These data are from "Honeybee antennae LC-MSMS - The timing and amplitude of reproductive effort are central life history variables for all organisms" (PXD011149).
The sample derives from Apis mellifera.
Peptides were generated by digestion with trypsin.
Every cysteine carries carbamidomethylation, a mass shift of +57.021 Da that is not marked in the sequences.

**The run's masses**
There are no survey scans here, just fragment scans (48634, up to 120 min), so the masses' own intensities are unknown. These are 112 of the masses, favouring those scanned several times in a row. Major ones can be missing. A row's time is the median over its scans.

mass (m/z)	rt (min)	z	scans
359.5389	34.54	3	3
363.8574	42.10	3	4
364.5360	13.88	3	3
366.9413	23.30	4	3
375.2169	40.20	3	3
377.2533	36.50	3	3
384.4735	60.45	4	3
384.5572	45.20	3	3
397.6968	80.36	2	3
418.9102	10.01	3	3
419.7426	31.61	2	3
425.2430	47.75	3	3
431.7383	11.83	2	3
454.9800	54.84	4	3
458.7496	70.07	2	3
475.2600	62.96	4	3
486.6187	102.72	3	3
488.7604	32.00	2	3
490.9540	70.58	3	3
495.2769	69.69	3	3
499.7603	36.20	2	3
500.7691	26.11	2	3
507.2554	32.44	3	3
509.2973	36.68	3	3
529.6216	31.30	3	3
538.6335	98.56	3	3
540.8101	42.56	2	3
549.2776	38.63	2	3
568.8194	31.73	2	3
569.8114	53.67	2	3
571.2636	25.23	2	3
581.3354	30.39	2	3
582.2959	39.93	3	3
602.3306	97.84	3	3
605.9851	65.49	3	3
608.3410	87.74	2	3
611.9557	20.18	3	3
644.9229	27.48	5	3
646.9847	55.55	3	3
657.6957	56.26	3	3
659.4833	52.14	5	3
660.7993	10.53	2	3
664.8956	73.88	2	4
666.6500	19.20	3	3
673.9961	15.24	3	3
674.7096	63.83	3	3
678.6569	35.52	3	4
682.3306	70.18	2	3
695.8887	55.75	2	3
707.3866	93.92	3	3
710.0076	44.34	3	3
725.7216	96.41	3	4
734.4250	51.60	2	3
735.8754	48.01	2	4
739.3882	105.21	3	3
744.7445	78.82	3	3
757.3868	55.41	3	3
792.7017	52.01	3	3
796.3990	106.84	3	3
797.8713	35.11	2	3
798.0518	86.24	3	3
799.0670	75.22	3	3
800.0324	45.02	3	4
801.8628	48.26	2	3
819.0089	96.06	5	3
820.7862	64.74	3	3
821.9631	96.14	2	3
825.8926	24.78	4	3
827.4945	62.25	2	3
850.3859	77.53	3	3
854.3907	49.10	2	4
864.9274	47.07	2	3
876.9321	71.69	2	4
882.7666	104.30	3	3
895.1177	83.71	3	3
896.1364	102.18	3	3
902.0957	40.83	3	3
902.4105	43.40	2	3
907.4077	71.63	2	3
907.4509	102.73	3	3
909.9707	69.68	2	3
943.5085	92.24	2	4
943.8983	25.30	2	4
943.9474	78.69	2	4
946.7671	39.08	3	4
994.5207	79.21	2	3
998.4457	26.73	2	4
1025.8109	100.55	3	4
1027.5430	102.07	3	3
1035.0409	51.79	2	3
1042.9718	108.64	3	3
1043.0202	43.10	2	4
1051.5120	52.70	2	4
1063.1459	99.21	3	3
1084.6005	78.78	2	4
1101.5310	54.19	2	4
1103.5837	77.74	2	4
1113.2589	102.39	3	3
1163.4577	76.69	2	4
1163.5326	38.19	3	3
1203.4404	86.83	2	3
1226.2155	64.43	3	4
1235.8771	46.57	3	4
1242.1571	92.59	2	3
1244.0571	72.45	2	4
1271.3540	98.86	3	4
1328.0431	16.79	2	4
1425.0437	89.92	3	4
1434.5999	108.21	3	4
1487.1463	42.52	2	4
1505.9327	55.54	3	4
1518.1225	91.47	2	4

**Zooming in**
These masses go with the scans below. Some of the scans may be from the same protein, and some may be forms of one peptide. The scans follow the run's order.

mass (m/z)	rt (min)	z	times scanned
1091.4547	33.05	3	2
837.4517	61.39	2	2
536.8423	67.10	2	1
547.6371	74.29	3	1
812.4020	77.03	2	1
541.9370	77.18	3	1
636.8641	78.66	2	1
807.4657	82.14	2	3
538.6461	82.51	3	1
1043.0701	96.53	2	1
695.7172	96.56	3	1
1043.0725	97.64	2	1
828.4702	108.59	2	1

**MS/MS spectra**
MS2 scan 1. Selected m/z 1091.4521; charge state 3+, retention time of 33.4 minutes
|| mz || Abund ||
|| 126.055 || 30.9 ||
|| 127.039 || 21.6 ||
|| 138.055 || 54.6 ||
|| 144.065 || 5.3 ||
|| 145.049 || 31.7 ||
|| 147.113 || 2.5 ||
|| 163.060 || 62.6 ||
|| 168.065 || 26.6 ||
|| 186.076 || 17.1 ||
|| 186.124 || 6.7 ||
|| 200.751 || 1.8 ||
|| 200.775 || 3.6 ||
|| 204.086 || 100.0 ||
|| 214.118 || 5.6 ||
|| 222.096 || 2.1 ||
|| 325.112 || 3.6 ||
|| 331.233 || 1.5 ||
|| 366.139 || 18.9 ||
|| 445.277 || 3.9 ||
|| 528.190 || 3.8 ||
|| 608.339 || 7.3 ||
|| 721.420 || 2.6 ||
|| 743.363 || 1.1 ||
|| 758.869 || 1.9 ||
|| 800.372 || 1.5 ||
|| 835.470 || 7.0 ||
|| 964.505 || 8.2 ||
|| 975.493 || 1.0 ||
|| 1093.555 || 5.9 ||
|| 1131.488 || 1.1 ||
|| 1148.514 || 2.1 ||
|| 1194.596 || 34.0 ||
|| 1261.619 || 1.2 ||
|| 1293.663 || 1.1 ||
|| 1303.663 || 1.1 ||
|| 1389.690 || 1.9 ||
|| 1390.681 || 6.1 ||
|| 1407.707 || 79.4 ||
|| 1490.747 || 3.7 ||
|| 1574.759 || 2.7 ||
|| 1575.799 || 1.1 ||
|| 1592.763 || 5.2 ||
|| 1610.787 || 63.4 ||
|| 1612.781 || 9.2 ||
Fragment matches:
oxonium HexNAc fragment	138.055
oxonium HexNAc fragment	144.065
y1	147.113
oxonium HexNAc-2H2O	168.065
oxonium HexNAc-H2O	186.076
a2	186.124
oxonium HexNAc	204.086
b2	214.118
y3	331.233
oxonium HexHexNAc	366.139
y4	445.277
oxonium Hex2HexNAc	528.190
y5	608.339
y6	721.420
b7	800.372
y7	835.470
y8	964.505
y9	1093.555
b10-NH3	1131.488
b10	1148.514
y10	1194.596
b11	1261.619
y11	1293.663
Y0	1407.707
Y1	1610.787
Proposed peptide: N(+1864.63)VTEENLYNAIK
Assignment confidence: 90%

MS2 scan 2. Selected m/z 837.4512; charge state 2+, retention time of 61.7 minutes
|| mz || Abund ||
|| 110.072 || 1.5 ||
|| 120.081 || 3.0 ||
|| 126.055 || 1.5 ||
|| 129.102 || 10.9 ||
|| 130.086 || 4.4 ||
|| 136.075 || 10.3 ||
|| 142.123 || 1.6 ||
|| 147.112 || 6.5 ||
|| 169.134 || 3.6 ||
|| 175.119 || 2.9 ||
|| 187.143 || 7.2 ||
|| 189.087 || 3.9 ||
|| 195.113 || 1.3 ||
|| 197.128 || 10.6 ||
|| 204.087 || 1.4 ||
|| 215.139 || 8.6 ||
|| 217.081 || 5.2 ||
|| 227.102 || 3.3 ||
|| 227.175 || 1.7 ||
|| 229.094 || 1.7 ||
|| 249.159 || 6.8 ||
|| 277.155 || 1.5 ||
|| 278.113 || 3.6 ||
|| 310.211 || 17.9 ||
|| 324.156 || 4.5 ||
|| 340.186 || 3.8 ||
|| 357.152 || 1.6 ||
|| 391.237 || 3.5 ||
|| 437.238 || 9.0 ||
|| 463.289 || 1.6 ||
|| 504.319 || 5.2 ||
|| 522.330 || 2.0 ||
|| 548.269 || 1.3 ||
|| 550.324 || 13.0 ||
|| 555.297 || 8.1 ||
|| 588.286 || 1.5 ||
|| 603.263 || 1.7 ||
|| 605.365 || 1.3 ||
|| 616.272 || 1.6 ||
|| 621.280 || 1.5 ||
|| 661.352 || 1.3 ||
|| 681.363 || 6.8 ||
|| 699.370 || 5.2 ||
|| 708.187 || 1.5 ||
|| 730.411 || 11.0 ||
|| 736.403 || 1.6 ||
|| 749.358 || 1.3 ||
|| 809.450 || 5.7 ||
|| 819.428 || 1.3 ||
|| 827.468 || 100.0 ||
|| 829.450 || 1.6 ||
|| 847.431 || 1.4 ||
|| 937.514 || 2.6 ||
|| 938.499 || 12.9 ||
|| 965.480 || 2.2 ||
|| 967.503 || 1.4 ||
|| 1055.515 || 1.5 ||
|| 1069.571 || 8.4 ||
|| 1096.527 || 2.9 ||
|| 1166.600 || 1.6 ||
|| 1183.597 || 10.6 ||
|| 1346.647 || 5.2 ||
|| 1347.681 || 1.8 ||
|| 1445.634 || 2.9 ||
Fragment matches:
y1-H2O	129.102
y1-NH3	130.086
Imm-Y	136.075
y1	147.112
a2	187.143
internal PP	195.113
b2-H2O	197.128
b2	215.139
internal PE	227.102
internal LL	227.175
internal NN	229.094
internal LY-CO	249.159
internal LY	277.155
internal YN	278.113
b3-H2O	310.211
internal PPE	324.156
internal PEL	340.186
internal NNQ	357.152
y3	391.237
internal PPEL	437.238
y4	504.319
internal PPELL	550.324
internal PPELLM	681.363
y6	730.411
y7-H2O	809.450
y7	827.468
b7	847.431
y8-H2O	937.514
y8-NH3	938.499
y9	1069.571
y10-NH3	1166.600
y10	1183.597
Proposed peptide: LTLYNNQPPELLMK
Assignment confidence: 99%

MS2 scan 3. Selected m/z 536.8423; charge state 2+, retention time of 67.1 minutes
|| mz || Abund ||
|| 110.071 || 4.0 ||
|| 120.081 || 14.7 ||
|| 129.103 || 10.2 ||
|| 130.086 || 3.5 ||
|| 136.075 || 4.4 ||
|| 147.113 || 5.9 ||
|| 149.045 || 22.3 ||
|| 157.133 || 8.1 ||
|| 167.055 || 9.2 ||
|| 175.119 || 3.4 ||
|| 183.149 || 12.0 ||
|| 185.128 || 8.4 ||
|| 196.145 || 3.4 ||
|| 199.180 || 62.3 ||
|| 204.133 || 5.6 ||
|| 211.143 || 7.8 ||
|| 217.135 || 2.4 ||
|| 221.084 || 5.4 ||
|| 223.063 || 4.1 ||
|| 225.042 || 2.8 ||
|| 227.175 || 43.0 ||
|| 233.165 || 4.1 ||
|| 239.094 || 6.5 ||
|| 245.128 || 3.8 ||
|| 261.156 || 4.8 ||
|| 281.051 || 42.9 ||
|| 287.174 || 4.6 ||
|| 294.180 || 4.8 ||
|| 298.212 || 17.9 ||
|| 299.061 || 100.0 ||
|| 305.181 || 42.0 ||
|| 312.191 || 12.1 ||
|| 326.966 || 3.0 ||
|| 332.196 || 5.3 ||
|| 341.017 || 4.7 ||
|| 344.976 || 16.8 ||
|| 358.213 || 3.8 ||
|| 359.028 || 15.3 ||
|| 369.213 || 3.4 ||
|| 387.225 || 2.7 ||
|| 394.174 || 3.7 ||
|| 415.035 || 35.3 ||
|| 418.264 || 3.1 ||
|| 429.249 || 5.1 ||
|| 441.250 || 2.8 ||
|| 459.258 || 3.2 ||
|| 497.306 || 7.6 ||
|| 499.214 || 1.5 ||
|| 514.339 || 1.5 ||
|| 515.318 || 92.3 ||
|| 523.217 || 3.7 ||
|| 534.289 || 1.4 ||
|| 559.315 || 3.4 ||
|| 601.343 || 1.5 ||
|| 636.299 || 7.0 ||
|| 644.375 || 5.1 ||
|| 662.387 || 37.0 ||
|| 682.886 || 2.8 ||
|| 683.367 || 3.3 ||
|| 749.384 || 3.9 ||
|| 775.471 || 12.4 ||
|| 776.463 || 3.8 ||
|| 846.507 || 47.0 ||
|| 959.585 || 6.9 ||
Fragment matches:
Imm-F	120.081
y1-H2O	129.103
y1-NH3	130.086
y1	147.113
internal LA-CO	157.133
internal PI-CO	183.149
internal LA	185.128
a2	199.180
y2	204.133
internal PI	211.143
internal FP-CO	217.135
b2	227.175
internal FP	245.128
y3-H2O	287.174
internal PIT-H2O	294.180
b3	298.212
y3	305.181
internal PIT	312.191
internal ALF	332.196
internal LFP	358.213
internal PITG	369.213
y4	418.264
internal ALFP	429.249
internal FPIT	459.258
y5-H2O	497.306
y5	515.318
y6-H2O	644.375
y6	662.387
y7	775.471
y8	846.507
y9	959.585
Proposed peptide: ILALFPITGK
Assignment confidence: 99%

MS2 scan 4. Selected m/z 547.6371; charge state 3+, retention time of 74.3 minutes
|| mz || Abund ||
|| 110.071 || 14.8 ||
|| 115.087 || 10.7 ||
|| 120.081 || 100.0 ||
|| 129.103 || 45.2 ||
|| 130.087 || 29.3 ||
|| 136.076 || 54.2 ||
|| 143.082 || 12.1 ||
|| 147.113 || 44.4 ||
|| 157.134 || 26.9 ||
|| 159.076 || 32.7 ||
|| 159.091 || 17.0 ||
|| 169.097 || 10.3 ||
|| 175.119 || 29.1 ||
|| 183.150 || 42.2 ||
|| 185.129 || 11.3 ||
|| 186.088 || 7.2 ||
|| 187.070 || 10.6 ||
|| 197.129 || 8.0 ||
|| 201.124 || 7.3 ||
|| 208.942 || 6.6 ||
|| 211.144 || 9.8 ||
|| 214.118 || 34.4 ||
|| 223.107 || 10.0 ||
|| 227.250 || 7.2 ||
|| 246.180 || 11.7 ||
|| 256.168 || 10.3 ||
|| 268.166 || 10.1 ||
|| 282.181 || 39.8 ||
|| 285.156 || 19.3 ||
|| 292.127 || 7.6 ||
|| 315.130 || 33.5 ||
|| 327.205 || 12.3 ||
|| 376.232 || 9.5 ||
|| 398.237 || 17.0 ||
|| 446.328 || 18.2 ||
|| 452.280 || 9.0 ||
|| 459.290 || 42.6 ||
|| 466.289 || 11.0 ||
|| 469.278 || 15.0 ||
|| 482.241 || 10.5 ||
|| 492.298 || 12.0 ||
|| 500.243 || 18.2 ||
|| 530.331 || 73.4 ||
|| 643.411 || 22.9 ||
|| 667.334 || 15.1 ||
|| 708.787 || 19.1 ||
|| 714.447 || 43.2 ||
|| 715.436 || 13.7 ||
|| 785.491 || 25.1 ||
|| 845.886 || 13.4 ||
Fragment matches:
y1-H2O	129.103
y1-NH3	130.087
y1	147.113
a2	159.076
b2	187.070
internal AAA	214.118
y2	246.180
internal AAAA	285.156
b3	315.130
y5	459.290
y6	530.331
y7	643.411
y8	714.447
y9	785.491
Proposed peptide: DAQLQSAAAAALAAAAVK
Assignment confidence: 99%

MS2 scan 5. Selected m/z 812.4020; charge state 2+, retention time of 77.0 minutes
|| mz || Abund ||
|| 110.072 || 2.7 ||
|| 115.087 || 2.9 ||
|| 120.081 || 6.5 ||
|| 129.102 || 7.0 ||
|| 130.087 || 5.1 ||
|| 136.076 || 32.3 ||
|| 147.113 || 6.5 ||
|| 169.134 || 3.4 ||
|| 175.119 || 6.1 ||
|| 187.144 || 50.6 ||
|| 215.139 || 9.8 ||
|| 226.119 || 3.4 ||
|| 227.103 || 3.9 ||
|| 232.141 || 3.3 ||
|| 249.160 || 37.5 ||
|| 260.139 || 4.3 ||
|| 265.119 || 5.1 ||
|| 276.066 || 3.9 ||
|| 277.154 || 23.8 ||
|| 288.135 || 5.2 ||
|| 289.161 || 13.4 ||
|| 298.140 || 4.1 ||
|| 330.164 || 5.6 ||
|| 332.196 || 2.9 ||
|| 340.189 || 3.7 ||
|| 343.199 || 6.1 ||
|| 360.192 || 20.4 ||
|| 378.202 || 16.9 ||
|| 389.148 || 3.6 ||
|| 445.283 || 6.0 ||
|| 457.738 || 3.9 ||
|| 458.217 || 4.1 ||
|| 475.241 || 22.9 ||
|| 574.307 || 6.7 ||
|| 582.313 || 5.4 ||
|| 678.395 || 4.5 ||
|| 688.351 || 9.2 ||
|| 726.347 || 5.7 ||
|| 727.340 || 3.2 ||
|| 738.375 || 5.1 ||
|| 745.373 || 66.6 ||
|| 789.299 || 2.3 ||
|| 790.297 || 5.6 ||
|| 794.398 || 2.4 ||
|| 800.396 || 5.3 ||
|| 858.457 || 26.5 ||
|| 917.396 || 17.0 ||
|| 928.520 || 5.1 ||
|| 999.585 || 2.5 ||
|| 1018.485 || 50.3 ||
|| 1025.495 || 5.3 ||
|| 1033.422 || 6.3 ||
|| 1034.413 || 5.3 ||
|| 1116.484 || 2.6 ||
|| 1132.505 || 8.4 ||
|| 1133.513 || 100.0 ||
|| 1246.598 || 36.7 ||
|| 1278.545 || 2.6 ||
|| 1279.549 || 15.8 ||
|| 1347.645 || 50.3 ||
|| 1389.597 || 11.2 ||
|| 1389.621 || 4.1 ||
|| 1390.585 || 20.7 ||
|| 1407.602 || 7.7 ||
Fragment matches:
Imm-Y	136.076
y1	175.119
internal TI-CO	187.144
internal TI	215.139
y2	232.141
a2	249.160
internal YT	265.119
internal DC	276.066
b2	277.154
y3	289.161
internal TID	330.164
b3-H2O	360.192
b3	378.202
internal IDC	389.148
y4-NH3	458.217
y4	475.241
y5	574.307
y6	688.351
y7	745.373
y8	858.457
y9	1018.485
y10-NH3	1116.484
y10	1133.513
y11	1246.598
y12	1347.645
Proposed peptide: LYTIDCLGNVWGGR
Assignment confidence: 99%

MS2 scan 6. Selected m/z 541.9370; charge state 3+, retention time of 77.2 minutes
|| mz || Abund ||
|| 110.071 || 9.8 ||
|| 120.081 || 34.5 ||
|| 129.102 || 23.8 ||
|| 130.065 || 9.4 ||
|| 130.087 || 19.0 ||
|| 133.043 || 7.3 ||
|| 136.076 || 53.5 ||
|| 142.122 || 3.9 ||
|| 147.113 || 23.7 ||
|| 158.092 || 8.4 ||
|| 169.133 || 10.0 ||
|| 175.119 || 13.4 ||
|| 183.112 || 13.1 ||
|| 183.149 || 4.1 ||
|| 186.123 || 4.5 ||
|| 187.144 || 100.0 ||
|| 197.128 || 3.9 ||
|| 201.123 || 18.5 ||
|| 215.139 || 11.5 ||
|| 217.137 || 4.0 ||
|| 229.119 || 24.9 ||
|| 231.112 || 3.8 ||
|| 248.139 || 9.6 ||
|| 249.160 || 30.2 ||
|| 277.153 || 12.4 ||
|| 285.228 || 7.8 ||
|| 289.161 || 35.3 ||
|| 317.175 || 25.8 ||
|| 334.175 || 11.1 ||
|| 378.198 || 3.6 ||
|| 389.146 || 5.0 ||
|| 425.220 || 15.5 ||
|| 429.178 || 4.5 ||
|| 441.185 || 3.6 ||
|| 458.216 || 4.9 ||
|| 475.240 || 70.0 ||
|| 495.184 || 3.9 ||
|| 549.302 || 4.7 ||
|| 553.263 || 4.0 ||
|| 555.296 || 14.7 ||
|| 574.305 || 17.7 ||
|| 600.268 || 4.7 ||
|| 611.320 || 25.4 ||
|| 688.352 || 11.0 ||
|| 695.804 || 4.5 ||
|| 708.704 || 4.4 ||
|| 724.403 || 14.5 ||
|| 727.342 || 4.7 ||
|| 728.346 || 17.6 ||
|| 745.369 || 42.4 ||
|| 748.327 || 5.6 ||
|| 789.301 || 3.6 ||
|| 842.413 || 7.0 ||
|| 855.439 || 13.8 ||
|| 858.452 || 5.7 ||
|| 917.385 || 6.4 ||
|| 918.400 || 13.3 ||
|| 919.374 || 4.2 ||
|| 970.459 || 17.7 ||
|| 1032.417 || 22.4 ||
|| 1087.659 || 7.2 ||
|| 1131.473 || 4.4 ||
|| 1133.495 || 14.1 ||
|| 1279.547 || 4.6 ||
Same neutral mass as scan 5, in a different charge state and at about the same time. Shared peaks include that scan's y1, y3, y4, y5, y6, y7, y8 and y10.
Fragment matches:
Imm-C(cam)	133.043
Imm-Y	136.076
y1-NH3	158.092
y1	175.119
a2	249.160
b2	277.153
y3	289.161
b3	378.198
internal IDC	389.146
y4-NH3	458.216
y4	475.240
y5	574.305
y6	688.352
y7-NH3	728.346
y7	745.369
b6-H2O	748.327
y8	858.452
y10	1133.495
Proposed peptide: LYTIDCLGNVWGGR
Assignment confidence: 99%

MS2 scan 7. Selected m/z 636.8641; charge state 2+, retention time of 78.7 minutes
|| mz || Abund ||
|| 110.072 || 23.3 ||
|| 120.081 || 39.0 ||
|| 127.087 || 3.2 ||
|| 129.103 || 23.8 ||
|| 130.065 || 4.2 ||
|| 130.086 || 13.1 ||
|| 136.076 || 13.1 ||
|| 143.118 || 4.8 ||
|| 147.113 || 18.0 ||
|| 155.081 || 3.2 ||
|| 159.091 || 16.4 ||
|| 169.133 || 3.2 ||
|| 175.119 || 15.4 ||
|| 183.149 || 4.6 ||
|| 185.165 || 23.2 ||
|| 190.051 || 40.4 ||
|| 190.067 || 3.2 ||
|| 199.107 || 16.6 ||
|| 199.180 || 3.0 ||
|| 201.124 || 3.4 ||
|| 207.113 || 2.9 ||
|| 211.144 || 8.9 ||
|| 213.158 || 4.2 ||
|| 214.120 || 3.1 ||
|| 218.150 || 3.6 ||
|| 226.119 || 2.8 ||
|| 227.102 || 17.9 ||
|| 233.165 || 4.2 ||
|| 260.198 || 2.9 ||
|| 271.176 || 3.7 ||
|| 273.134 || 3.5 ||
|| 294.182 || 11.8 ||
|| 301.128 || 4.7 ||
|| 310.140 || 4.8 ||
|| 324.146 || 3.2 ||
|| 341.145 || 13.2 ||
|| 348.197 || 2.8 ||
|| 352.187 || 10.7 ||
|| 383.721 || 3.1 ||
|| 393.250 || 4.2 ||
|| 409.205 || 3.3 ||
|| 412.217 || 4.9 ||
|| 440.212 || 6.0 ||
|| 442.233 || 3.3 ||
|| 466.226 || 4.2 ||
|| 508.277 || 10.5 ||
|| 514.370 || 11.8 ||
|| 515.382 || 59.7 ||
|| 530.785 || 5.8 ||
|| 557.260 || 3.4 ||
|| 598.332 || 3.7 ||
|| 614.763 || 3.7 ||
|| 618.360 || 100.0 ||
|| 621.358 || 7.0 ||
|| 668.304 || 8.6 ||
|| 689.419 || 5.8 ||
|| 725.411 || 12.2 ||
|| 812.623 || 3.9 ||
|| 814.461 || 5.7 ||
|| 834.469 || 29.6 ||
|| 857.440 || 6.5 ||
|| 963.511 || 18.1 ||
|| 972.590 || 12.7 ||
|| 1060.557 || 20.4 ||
Fragment matches:
Imm-F	120.081
y1-H2O	129.103
y1-NH3	130.086
y1	147.113
a2	185.165
b2	213.158
y2	294.182
internal PEN	341.145
y3	393.250
internal VPEN	440.212
y4	508.277
y9++	530.785
y5	621.358
y7	834.469
y8	963.511
y9	1060.557
Proposed peptide: LVPENVLDVFK
Assignment confidence: 99%

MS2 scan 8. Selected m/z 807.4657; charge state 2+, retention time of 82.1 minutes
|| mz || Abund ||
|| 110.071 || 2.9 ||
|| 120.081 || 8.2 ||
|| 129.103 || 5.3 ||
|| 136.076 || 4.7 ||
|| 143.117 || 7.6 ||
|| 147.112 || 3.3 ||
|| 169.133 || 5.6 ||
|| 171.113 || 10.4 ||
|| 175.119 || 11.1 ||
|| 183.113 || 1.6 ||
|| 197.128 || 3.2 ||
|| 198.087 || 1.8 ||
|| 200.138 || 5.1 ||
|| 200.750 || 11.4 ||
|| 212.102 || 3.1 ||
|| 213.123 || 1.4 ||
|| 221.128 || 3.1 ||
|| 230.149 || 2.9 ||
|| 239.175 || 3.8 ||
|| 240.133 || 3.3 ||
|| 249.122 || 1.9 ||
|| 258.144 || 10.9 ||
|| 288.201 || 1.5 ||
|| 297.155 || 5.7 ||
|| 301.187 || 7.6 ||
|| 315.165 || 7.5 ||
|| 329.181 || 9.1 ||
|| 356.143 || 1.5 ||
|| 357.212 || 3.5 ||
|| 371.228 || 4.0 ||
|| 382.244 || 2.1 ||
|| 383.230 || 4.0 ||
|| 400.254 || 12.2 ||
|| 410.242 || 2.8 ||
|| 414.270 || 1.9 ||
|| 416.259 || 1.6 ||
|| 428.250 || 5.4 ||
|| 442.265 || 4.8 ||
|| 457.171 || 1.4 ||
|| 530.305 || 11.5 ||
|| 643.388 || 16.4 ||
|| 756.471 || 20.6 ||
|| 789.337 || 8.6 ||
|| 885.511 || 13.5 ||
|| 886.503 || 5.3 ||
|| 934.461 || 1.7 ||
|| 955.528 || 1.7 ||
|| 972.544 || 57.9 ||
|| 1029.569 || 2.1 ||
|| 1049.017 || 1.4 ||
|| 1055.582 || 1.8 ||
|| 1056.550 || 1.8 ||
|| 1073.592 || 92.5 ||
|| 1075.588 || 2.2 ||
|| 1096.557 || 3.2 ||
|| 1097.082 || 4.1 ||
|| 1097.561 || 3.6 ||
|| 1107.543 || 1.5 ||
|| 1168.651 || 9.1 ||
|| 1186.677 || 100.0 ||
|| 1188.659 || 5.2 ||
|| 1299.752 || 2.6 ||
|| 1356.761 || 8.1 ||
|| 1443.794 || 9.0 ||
Fragment matches:
a2	143.117
b2	171.113
y1	175.119
a3	230.149
b3-H2O	240.133
b3	258.144
y2	288.201
b4-H2O	297.155
b4	315.165
internal ASGI	329.181
internal SGIL	371.228
a5	400.254
b5-H2O	410.242
y3	416.259
b5	428.250
y4	530.305
y5	643.388
y6	756.471
y7	885.511
y8-NH3	955.528
y8	972.544
y9-H2O	1055.582
y9	1073.592
y10-H2O	1168.651
y10	1186.677
y11	1299.752
y13	1443.794
Proposed peptide: VASGILTSEILNQLR
Assignment confidence: 99%

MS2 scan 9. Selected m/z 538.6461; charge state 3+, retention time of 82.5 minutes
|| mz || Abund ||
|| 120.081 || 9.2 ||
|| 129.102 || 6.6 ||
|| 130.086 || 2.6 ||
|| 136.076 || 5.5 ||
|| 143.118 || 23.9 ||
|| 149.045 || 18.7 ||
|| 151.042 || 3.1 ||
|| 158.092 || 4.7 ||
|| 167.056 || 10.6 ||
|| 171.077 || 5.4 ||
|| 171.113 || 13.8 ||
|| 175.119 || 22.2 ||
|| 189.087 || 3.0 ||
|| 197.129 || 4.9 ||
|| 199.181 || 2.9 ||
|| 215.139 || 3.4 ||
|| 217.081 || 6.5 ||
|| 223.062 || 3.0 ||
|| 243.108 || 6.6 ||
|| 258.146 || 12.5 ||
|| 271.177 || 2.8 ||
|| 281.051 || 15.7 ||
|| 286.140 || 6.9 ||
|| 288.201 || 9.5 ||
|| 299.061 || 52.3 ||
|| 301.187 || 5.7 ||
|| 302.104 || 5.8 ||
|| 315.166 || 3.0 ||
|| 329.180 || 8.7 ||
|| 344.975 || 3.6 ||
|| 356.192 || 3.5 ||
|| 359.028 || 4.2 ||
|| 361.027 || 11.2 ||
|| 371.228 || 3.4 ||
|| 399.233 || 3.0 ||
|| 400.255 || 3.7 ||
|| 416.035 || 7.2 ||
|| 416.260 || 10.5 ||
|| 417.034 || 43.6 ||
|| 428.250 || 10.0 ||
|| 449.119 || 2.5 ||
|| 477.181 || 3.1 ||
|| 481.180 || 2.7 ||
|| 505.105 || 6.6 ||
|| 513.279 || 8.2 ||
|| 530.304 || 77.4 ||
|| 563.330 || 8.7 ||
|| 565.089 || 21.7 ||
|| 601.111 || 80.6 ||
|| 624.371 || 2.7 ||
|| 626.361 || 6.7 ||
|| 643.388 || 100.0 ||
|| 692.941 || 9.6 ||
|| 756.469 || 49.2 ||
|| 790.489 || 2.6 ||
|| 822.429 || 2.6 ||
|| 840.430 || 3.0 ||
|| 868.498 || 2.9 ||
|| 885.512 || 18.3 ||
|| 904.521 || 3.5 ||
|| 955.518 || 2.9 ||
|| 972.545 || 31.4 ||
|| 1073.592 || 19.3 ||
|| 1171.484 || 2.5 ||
Same neutral mass as scan 8, in a different charge state and at about the same time. Shared peaks include scan 8's y2, y3, y4, y5, y6, y7, y8 and y9.
Fragment matches:
a2	143.118
y1-NH3	158.092
internal TS-H2O	171.077
b2	171.113
y1	175.119
internal TS	189.087
internal LT-H2O	197.129
internal LT	215.139
internal SE	217.081
internal NQ	243.108
b3	258.146
y2-NH3	271.177
y2	288.201
b4	315.166
internal ASGI	329.180
internal LNQ	356.192
internal SGIL	371.228
y3-NH3	399.233
a5	400.255
y3	416.260
b5	428.250
y4-NH3	513.279
y4	530.304
b7-H2O	624.371
y5-NH3	626.361
y5	643.388
y6	756.469
y7	885.512
y8-NH3	955.518
y8	972.545
y9	1073.592
Proposed peptide: VASGILTSEILNQLR
Assignment confidence: 99%

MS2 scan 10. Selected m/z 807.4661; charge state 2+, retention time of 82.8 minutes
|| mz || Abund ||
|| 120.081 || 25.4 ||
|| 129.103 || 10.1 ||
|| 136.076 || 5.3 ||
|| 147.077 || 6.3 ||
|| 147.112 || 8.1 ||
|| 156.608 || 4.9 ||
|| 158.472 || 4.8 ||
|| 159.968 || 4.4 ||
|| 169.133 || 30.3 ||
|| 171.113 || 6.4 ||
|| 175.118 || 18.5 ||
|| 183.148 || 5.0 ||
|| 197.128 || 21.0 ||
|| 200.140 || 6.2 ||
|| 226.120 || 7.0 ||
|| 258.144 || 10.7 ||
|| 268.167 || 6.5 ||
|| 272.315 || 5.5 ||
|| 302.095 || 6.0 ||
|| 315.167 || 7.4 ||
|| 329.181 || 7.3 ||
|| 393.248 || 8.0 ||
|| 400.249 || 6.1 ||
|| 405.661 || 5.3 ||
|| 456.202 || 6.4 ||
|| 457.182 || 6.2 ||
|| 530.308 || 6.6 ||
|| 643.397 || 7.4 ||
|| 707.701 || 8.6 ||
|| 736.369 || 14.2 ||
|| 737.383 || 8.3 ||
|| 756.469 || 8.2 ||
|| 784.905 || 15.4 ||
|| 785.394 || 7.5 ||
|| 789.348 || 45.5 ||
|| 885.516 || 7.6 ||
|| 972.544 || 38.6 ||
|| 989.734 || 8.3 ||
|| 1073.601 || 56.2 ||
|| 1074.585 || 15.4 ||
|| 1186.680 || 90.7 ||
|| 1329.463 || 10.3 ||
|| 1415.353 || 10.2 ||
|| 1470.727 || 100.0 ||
The same precursor as scan 8. Recurring here: scan 8's y1, y4, y5, y6, y7, y8, y9 and y10.
Fragment matches:
b2	171.113
y1	175.118
b3	258.144
b4	315.167
internal ASGI	329.181
y4	530.308
y5	643.397
y6	756.469
y7	885.516
y8	972.544
y9	1073.601
y10	1186.680
Proposed peptide: VASGILTSEILNQLR
Assignment confidence: 99%

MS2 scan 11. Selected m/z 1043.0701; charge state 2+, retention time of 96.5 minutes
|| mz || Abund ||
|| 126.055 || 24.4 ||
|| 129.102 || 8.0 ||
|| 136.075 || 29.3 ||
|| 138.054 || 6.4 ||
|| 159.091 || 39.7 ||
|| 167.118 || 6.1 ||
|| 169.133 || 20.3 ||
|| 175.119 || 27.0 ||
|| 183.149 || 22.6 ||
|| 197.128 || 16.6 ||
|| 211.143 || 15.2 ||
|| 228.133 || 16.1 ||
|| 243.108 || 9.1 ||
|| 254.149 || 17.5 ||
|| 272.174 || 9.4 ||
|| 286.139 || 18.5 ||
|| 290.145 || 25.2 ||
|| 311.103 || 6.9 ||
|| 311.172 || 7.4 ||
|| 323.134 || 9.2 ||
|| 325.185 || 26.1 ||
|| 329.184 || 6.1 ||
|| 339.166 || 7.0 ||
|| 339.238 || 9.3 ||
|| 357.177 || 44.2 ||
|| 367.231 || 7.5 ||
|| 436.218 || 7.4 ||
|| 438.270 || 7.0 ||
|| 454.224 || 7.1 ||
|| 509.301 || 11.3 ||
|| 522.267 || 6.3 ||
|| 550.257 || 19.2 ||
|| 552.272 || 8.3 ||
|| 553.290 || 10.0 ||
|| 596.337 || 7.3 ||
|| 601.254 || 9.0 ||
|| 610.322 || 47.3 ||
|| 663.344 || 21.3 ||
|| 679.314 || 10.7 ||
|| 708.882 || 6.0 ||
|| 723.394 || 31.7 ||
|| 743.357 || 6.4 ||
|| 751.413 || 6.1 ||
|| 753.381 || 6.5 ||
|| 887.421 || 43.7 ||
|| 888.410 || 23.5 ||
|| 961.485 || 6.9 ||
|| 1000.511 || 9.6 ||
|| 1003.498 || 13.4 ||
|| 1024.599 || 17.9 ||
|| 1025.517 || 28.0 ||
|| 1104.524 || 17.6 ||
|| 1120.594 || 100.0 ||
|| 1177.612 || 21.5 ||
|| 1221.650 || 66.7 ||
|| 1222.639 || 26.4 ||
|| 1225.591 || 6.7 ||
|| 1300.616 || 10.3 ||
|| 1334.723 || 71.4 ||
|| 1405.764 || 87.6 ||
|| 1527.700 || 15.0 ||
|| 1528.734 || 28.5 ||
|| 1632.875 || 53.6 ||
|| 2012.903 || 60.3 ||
Fragment matches:
y1	175.119
b3	243.108
b4-NH3	323.134
internal NPI	325.185
b5-NH3	436.218
internal PINL	438.270
b6-NH3	550.257
y4	552.272
b7-NH3	663.344
b8	751.413
y10	1120.594
y11	1221.650
y12	1334.723
y13	1405.764
y15	1632.875
Proposed peptide: AGNPINLAITPGLLTSFTER
Assignment confidence: 90%

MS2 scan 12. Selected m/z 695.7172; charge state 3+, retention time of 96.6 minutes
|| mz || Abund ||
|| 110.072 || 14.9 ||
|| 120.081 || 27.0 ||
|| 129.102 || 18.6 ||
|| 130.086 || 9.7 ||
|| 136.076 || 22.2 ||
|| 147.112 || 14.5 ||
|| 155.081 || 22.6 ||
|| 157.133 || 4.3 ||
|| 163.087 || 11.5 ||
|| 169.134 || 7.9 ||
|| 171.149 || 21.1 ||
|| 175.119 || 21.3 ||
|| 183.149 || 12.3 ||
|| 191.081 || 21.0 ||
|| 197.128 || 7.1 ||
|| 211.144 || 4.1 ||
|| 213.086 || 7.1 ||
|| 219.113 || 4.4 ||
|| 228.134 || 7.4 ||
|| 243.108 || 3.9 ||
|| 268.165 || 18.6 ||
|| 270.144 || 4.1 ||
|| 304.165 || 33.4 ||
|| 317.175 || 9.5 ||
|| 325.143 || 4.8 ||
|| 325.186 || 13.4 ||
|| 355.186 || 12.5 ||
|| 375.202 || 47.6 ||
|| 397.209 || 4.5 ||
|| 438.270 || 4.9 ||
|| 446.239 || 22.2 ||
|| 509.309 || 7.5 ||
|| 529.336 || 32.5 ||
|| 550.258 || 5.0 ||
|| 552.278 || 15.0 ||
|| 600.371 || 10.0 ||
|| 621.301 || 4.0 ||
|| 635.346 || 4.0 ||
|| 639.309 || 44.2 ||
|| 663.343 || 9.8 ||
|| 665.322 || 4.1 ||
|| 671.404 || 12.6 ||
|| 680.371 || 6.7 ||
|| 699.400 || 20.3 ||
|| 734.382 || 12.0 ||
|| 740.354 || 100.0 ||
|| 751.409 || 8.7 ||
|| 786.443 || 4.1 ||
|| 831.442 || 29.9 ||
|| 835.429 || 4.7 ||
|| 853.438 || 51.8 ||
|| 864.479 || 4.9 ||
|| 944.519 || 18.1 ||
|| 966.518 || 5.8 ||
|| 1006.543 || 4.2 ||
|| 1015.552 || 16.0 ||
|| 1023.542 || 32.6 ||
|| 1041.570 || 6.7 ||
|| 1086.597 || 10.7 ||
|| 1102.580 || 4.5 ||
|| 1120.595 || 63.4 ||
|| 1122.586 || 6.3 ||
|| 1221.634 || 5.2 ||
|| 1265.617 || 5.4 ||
The same neutral mass as scan 11, in a different charge state and at about the same time. Recurring here: scan 11's b3, b8, y1, y4, y10 and y11.
Fragment matches:
Imm-F	120.081
internal PG	155.081
y1	175.119
internal PI-CO	183.149
internal PI	211.144
internal IN	228.134
b3	243.108
internal PGL	268.165
y2	304.165
internal NPI	325.186
internal PINL	438.270
internal PINLA	509.309
b6-NH3	550.258
y4	552.278
y5-H2O	621.301
y5	639.309
b7-NH3	663.343
b7	680.371
b8-NH3	734.382
y6	740.354
b8	751.409
y7-H2O	835.429
y7	853.438
b9	864.479
y8	966.518
y9	1023.542
b12-NH3	1102.580
y10	1120.595
y11	1221.634
Proposed peptide: AGNPINLAITPGLLTSFTER
Assignment confidence: 99%

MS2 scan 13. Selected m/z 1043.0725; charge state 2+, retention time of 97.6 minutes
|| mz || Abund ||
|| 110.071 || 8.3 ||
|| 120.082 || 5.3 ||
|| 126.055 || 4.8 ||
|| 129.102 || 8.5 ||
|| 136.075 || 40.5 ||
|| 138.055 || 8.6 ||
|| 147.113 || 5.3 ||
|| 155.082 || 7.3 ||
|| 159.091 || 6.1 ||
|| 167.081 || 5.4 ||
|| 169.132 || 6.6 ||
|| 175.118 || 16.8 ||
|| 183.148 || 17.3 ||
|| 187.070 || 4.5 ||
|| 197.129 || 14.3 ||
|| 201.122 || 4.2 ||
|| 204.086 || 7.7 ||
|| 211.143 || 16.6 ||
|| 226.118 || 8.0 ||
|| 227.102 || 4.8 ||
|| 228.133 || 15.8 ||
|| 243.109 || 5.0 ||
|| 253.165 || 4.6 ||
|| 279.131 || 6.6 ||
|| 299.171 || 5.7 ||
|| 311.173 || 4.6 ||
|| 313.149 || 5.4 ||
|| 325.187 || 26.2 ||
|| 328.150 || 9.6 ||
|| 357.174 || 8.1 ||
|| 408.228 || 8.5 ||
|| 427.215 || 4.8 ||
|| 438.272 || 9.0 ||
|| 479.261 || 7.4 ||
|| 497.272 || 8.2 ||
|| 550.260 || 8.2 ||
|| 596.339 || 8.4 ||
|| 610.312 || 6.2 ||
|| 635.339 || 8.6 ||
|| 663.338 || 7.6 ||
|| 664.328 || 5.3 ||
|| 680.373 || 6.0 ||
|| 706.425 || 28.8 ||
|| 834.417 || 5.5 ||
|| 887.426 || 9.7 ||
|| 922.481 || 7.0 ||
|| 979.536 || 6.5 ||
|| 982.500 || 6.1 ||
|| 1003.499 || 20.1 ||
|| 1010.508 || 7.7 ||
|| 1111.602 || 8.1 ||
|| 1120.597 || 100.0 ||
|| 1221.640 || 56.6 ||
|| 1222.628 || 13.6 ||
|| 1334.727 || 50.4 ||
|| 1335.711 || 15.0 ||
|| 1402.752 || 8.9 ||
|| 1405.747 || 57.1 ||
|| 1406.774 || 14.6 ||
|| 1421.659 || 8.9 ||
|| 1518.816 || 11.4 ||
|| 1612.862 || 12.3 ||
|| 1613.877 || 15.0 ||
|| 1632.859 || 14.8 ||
The same neutral mass as scan 12, in a different charge state. Shared peaks include that scan's b3, b7, y1, y10 and y11.
Fragment matches:
Imm-F	120.082
y1	175.118
b3	243.109
internal NLA	299.171
internal NPI	325.187
internal PINL	438.272
b6-NH3	550.260
b7-NH3	663.338
b7	680.373
y10	1120.597
y11	1221.640
y12	1334.727
y13	1405.747
Proposed peptide: AGNPINLAITPGLLTSFTER
Assignment confidence: 90%

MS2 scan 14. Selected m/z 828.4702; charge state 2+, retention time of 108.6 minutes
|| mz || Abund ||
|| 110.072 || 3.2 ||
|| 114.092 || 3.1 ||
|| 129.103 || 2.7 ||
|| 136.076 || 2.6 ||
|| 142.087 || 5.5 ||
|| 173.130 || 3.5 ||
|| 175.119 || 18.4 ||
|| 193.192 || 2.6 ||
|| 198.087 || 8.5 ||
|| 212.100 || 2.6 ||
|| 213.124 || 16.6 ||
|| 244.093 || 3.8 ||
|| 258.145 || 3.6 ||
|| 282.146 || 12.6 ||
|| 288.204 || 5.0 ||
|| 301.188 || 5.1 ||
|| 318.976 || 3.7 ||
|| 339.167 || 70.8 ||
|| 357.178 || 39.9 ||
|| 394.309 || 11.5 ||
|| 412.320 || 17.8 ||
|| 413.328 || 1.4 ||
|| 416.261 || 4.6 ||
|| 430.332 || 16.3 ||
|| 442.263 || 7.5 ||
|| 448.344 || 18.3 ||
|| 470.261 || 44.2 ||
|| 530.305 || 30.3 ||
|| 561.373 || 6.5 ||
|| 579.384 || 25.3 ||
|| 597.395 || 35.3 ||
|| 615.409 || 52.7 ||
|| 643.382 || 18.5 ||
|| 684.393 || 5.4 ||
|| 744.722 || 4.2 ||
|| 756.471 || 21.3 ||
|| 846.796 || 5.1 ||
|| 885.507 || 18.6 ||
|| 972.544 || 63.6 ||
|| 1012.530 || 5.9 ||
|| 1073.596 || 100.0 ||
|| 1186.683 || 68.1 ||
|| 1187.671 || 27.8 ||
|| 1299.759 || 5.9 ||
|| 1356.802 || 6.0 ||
Relative to scan 10, the neutral mass is about 42.01 Da heavier. The peaks in common include that scan's y1, y4, y5, y6, y7, y8, y9 and y10. Moved by the same mass: that scan's b2 to 213.124, b4 to 357.178.
Fragment matches:
a1	114.092
b1	142.087
y1	175.119
b2	213.124
internal SGI	258.145
b3-H2O	282.146
y2	288.204
b4-H2O	339.167
b4	357.178
y3	416.261
a5	442.263
b5	470.261
y4	530.305
y5	643.382
b7	684.393
y6	756.471
y7	885.507
y8	972.544
y9	1073.596
y10	1186.683
y11	1299.759
y12	1356.802
Proposed peptide: (+42.01)-VASGILTSEILNQLR
Assignment confidence: 99%

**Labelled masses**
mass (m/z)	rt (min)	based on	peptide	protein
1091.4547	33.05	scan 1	N(+1864.63)VTEENLYNAIK	UDP-glucuronosyltransferase (A0A7M7GTT7)
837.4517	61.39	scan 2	LTLYNNQPPELLMK	Bleomycin hydrolase (A0A7M7GUH0)
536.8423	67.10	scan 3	ILALFPITGK	UDP-glucuronosyltransferase (A0A7M7GTT7)
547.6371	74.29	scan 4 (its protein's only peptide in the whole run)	DAQLQSAAAAALAAAAVK	SWI/SNF complex subunit SMARCC2 (A0A7M7M5L0) (rests on one peptide)
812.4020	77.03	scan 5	LYTIDCLGNVWGGR	Bleomycin hydrolase (A0A7M7GUH0)
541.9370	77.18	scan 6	LYTIDCLGNVWGGR	Bleomycin hydrolase (A0A7M7GUH0)
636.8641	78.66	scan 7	LVPENVLDVFK	Bleomycin hydrolase (A0A7M7GUH0)
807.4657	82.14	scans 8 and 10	VASGILTSEILNQLR	Bleomycin hydrolase (A0A7M7GUH0)
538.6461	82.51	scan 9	VASGILTSEILNQLR	Bleomycin hydrolase (A0A7M7GUH0)
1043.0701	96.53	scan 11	AGNPINLAITPGLLTSFTER	UDP-glucuronosyltransferase (A0A7M7GTT7)
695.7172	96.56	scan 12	AGNPINLAITPGLLTSFTER	UDP-glucuronosyltransferase (A0A7M7GTT7)
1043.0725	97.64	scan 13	AGNPINLAITPGLLTSFTER	UDP-glucuronosyltransferase (A0A7M7GTT7)
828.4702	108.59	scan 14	(+42.01)-VASGILTSEILNQLR	Bleomycin hydrolase (A0A7M7GUH0)

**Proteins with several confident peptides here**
- Scans 1, 3, 11, 12 and 13: 3 peptides of UDP-glucuronosyltransferase (LOC409203, A0A7M7GTT7). These scans cover residues 22-31, 167-186 and 406-417 of its 526 residues.
- Scans 2, 5, 6, 7, 8, 9, 10 and 14: 4 peptides of Bleomycin hydrolase (724901, A0A7M7GUH0). These scans cover residues 2-16, 284-311 and 428-438 of its 455 residues.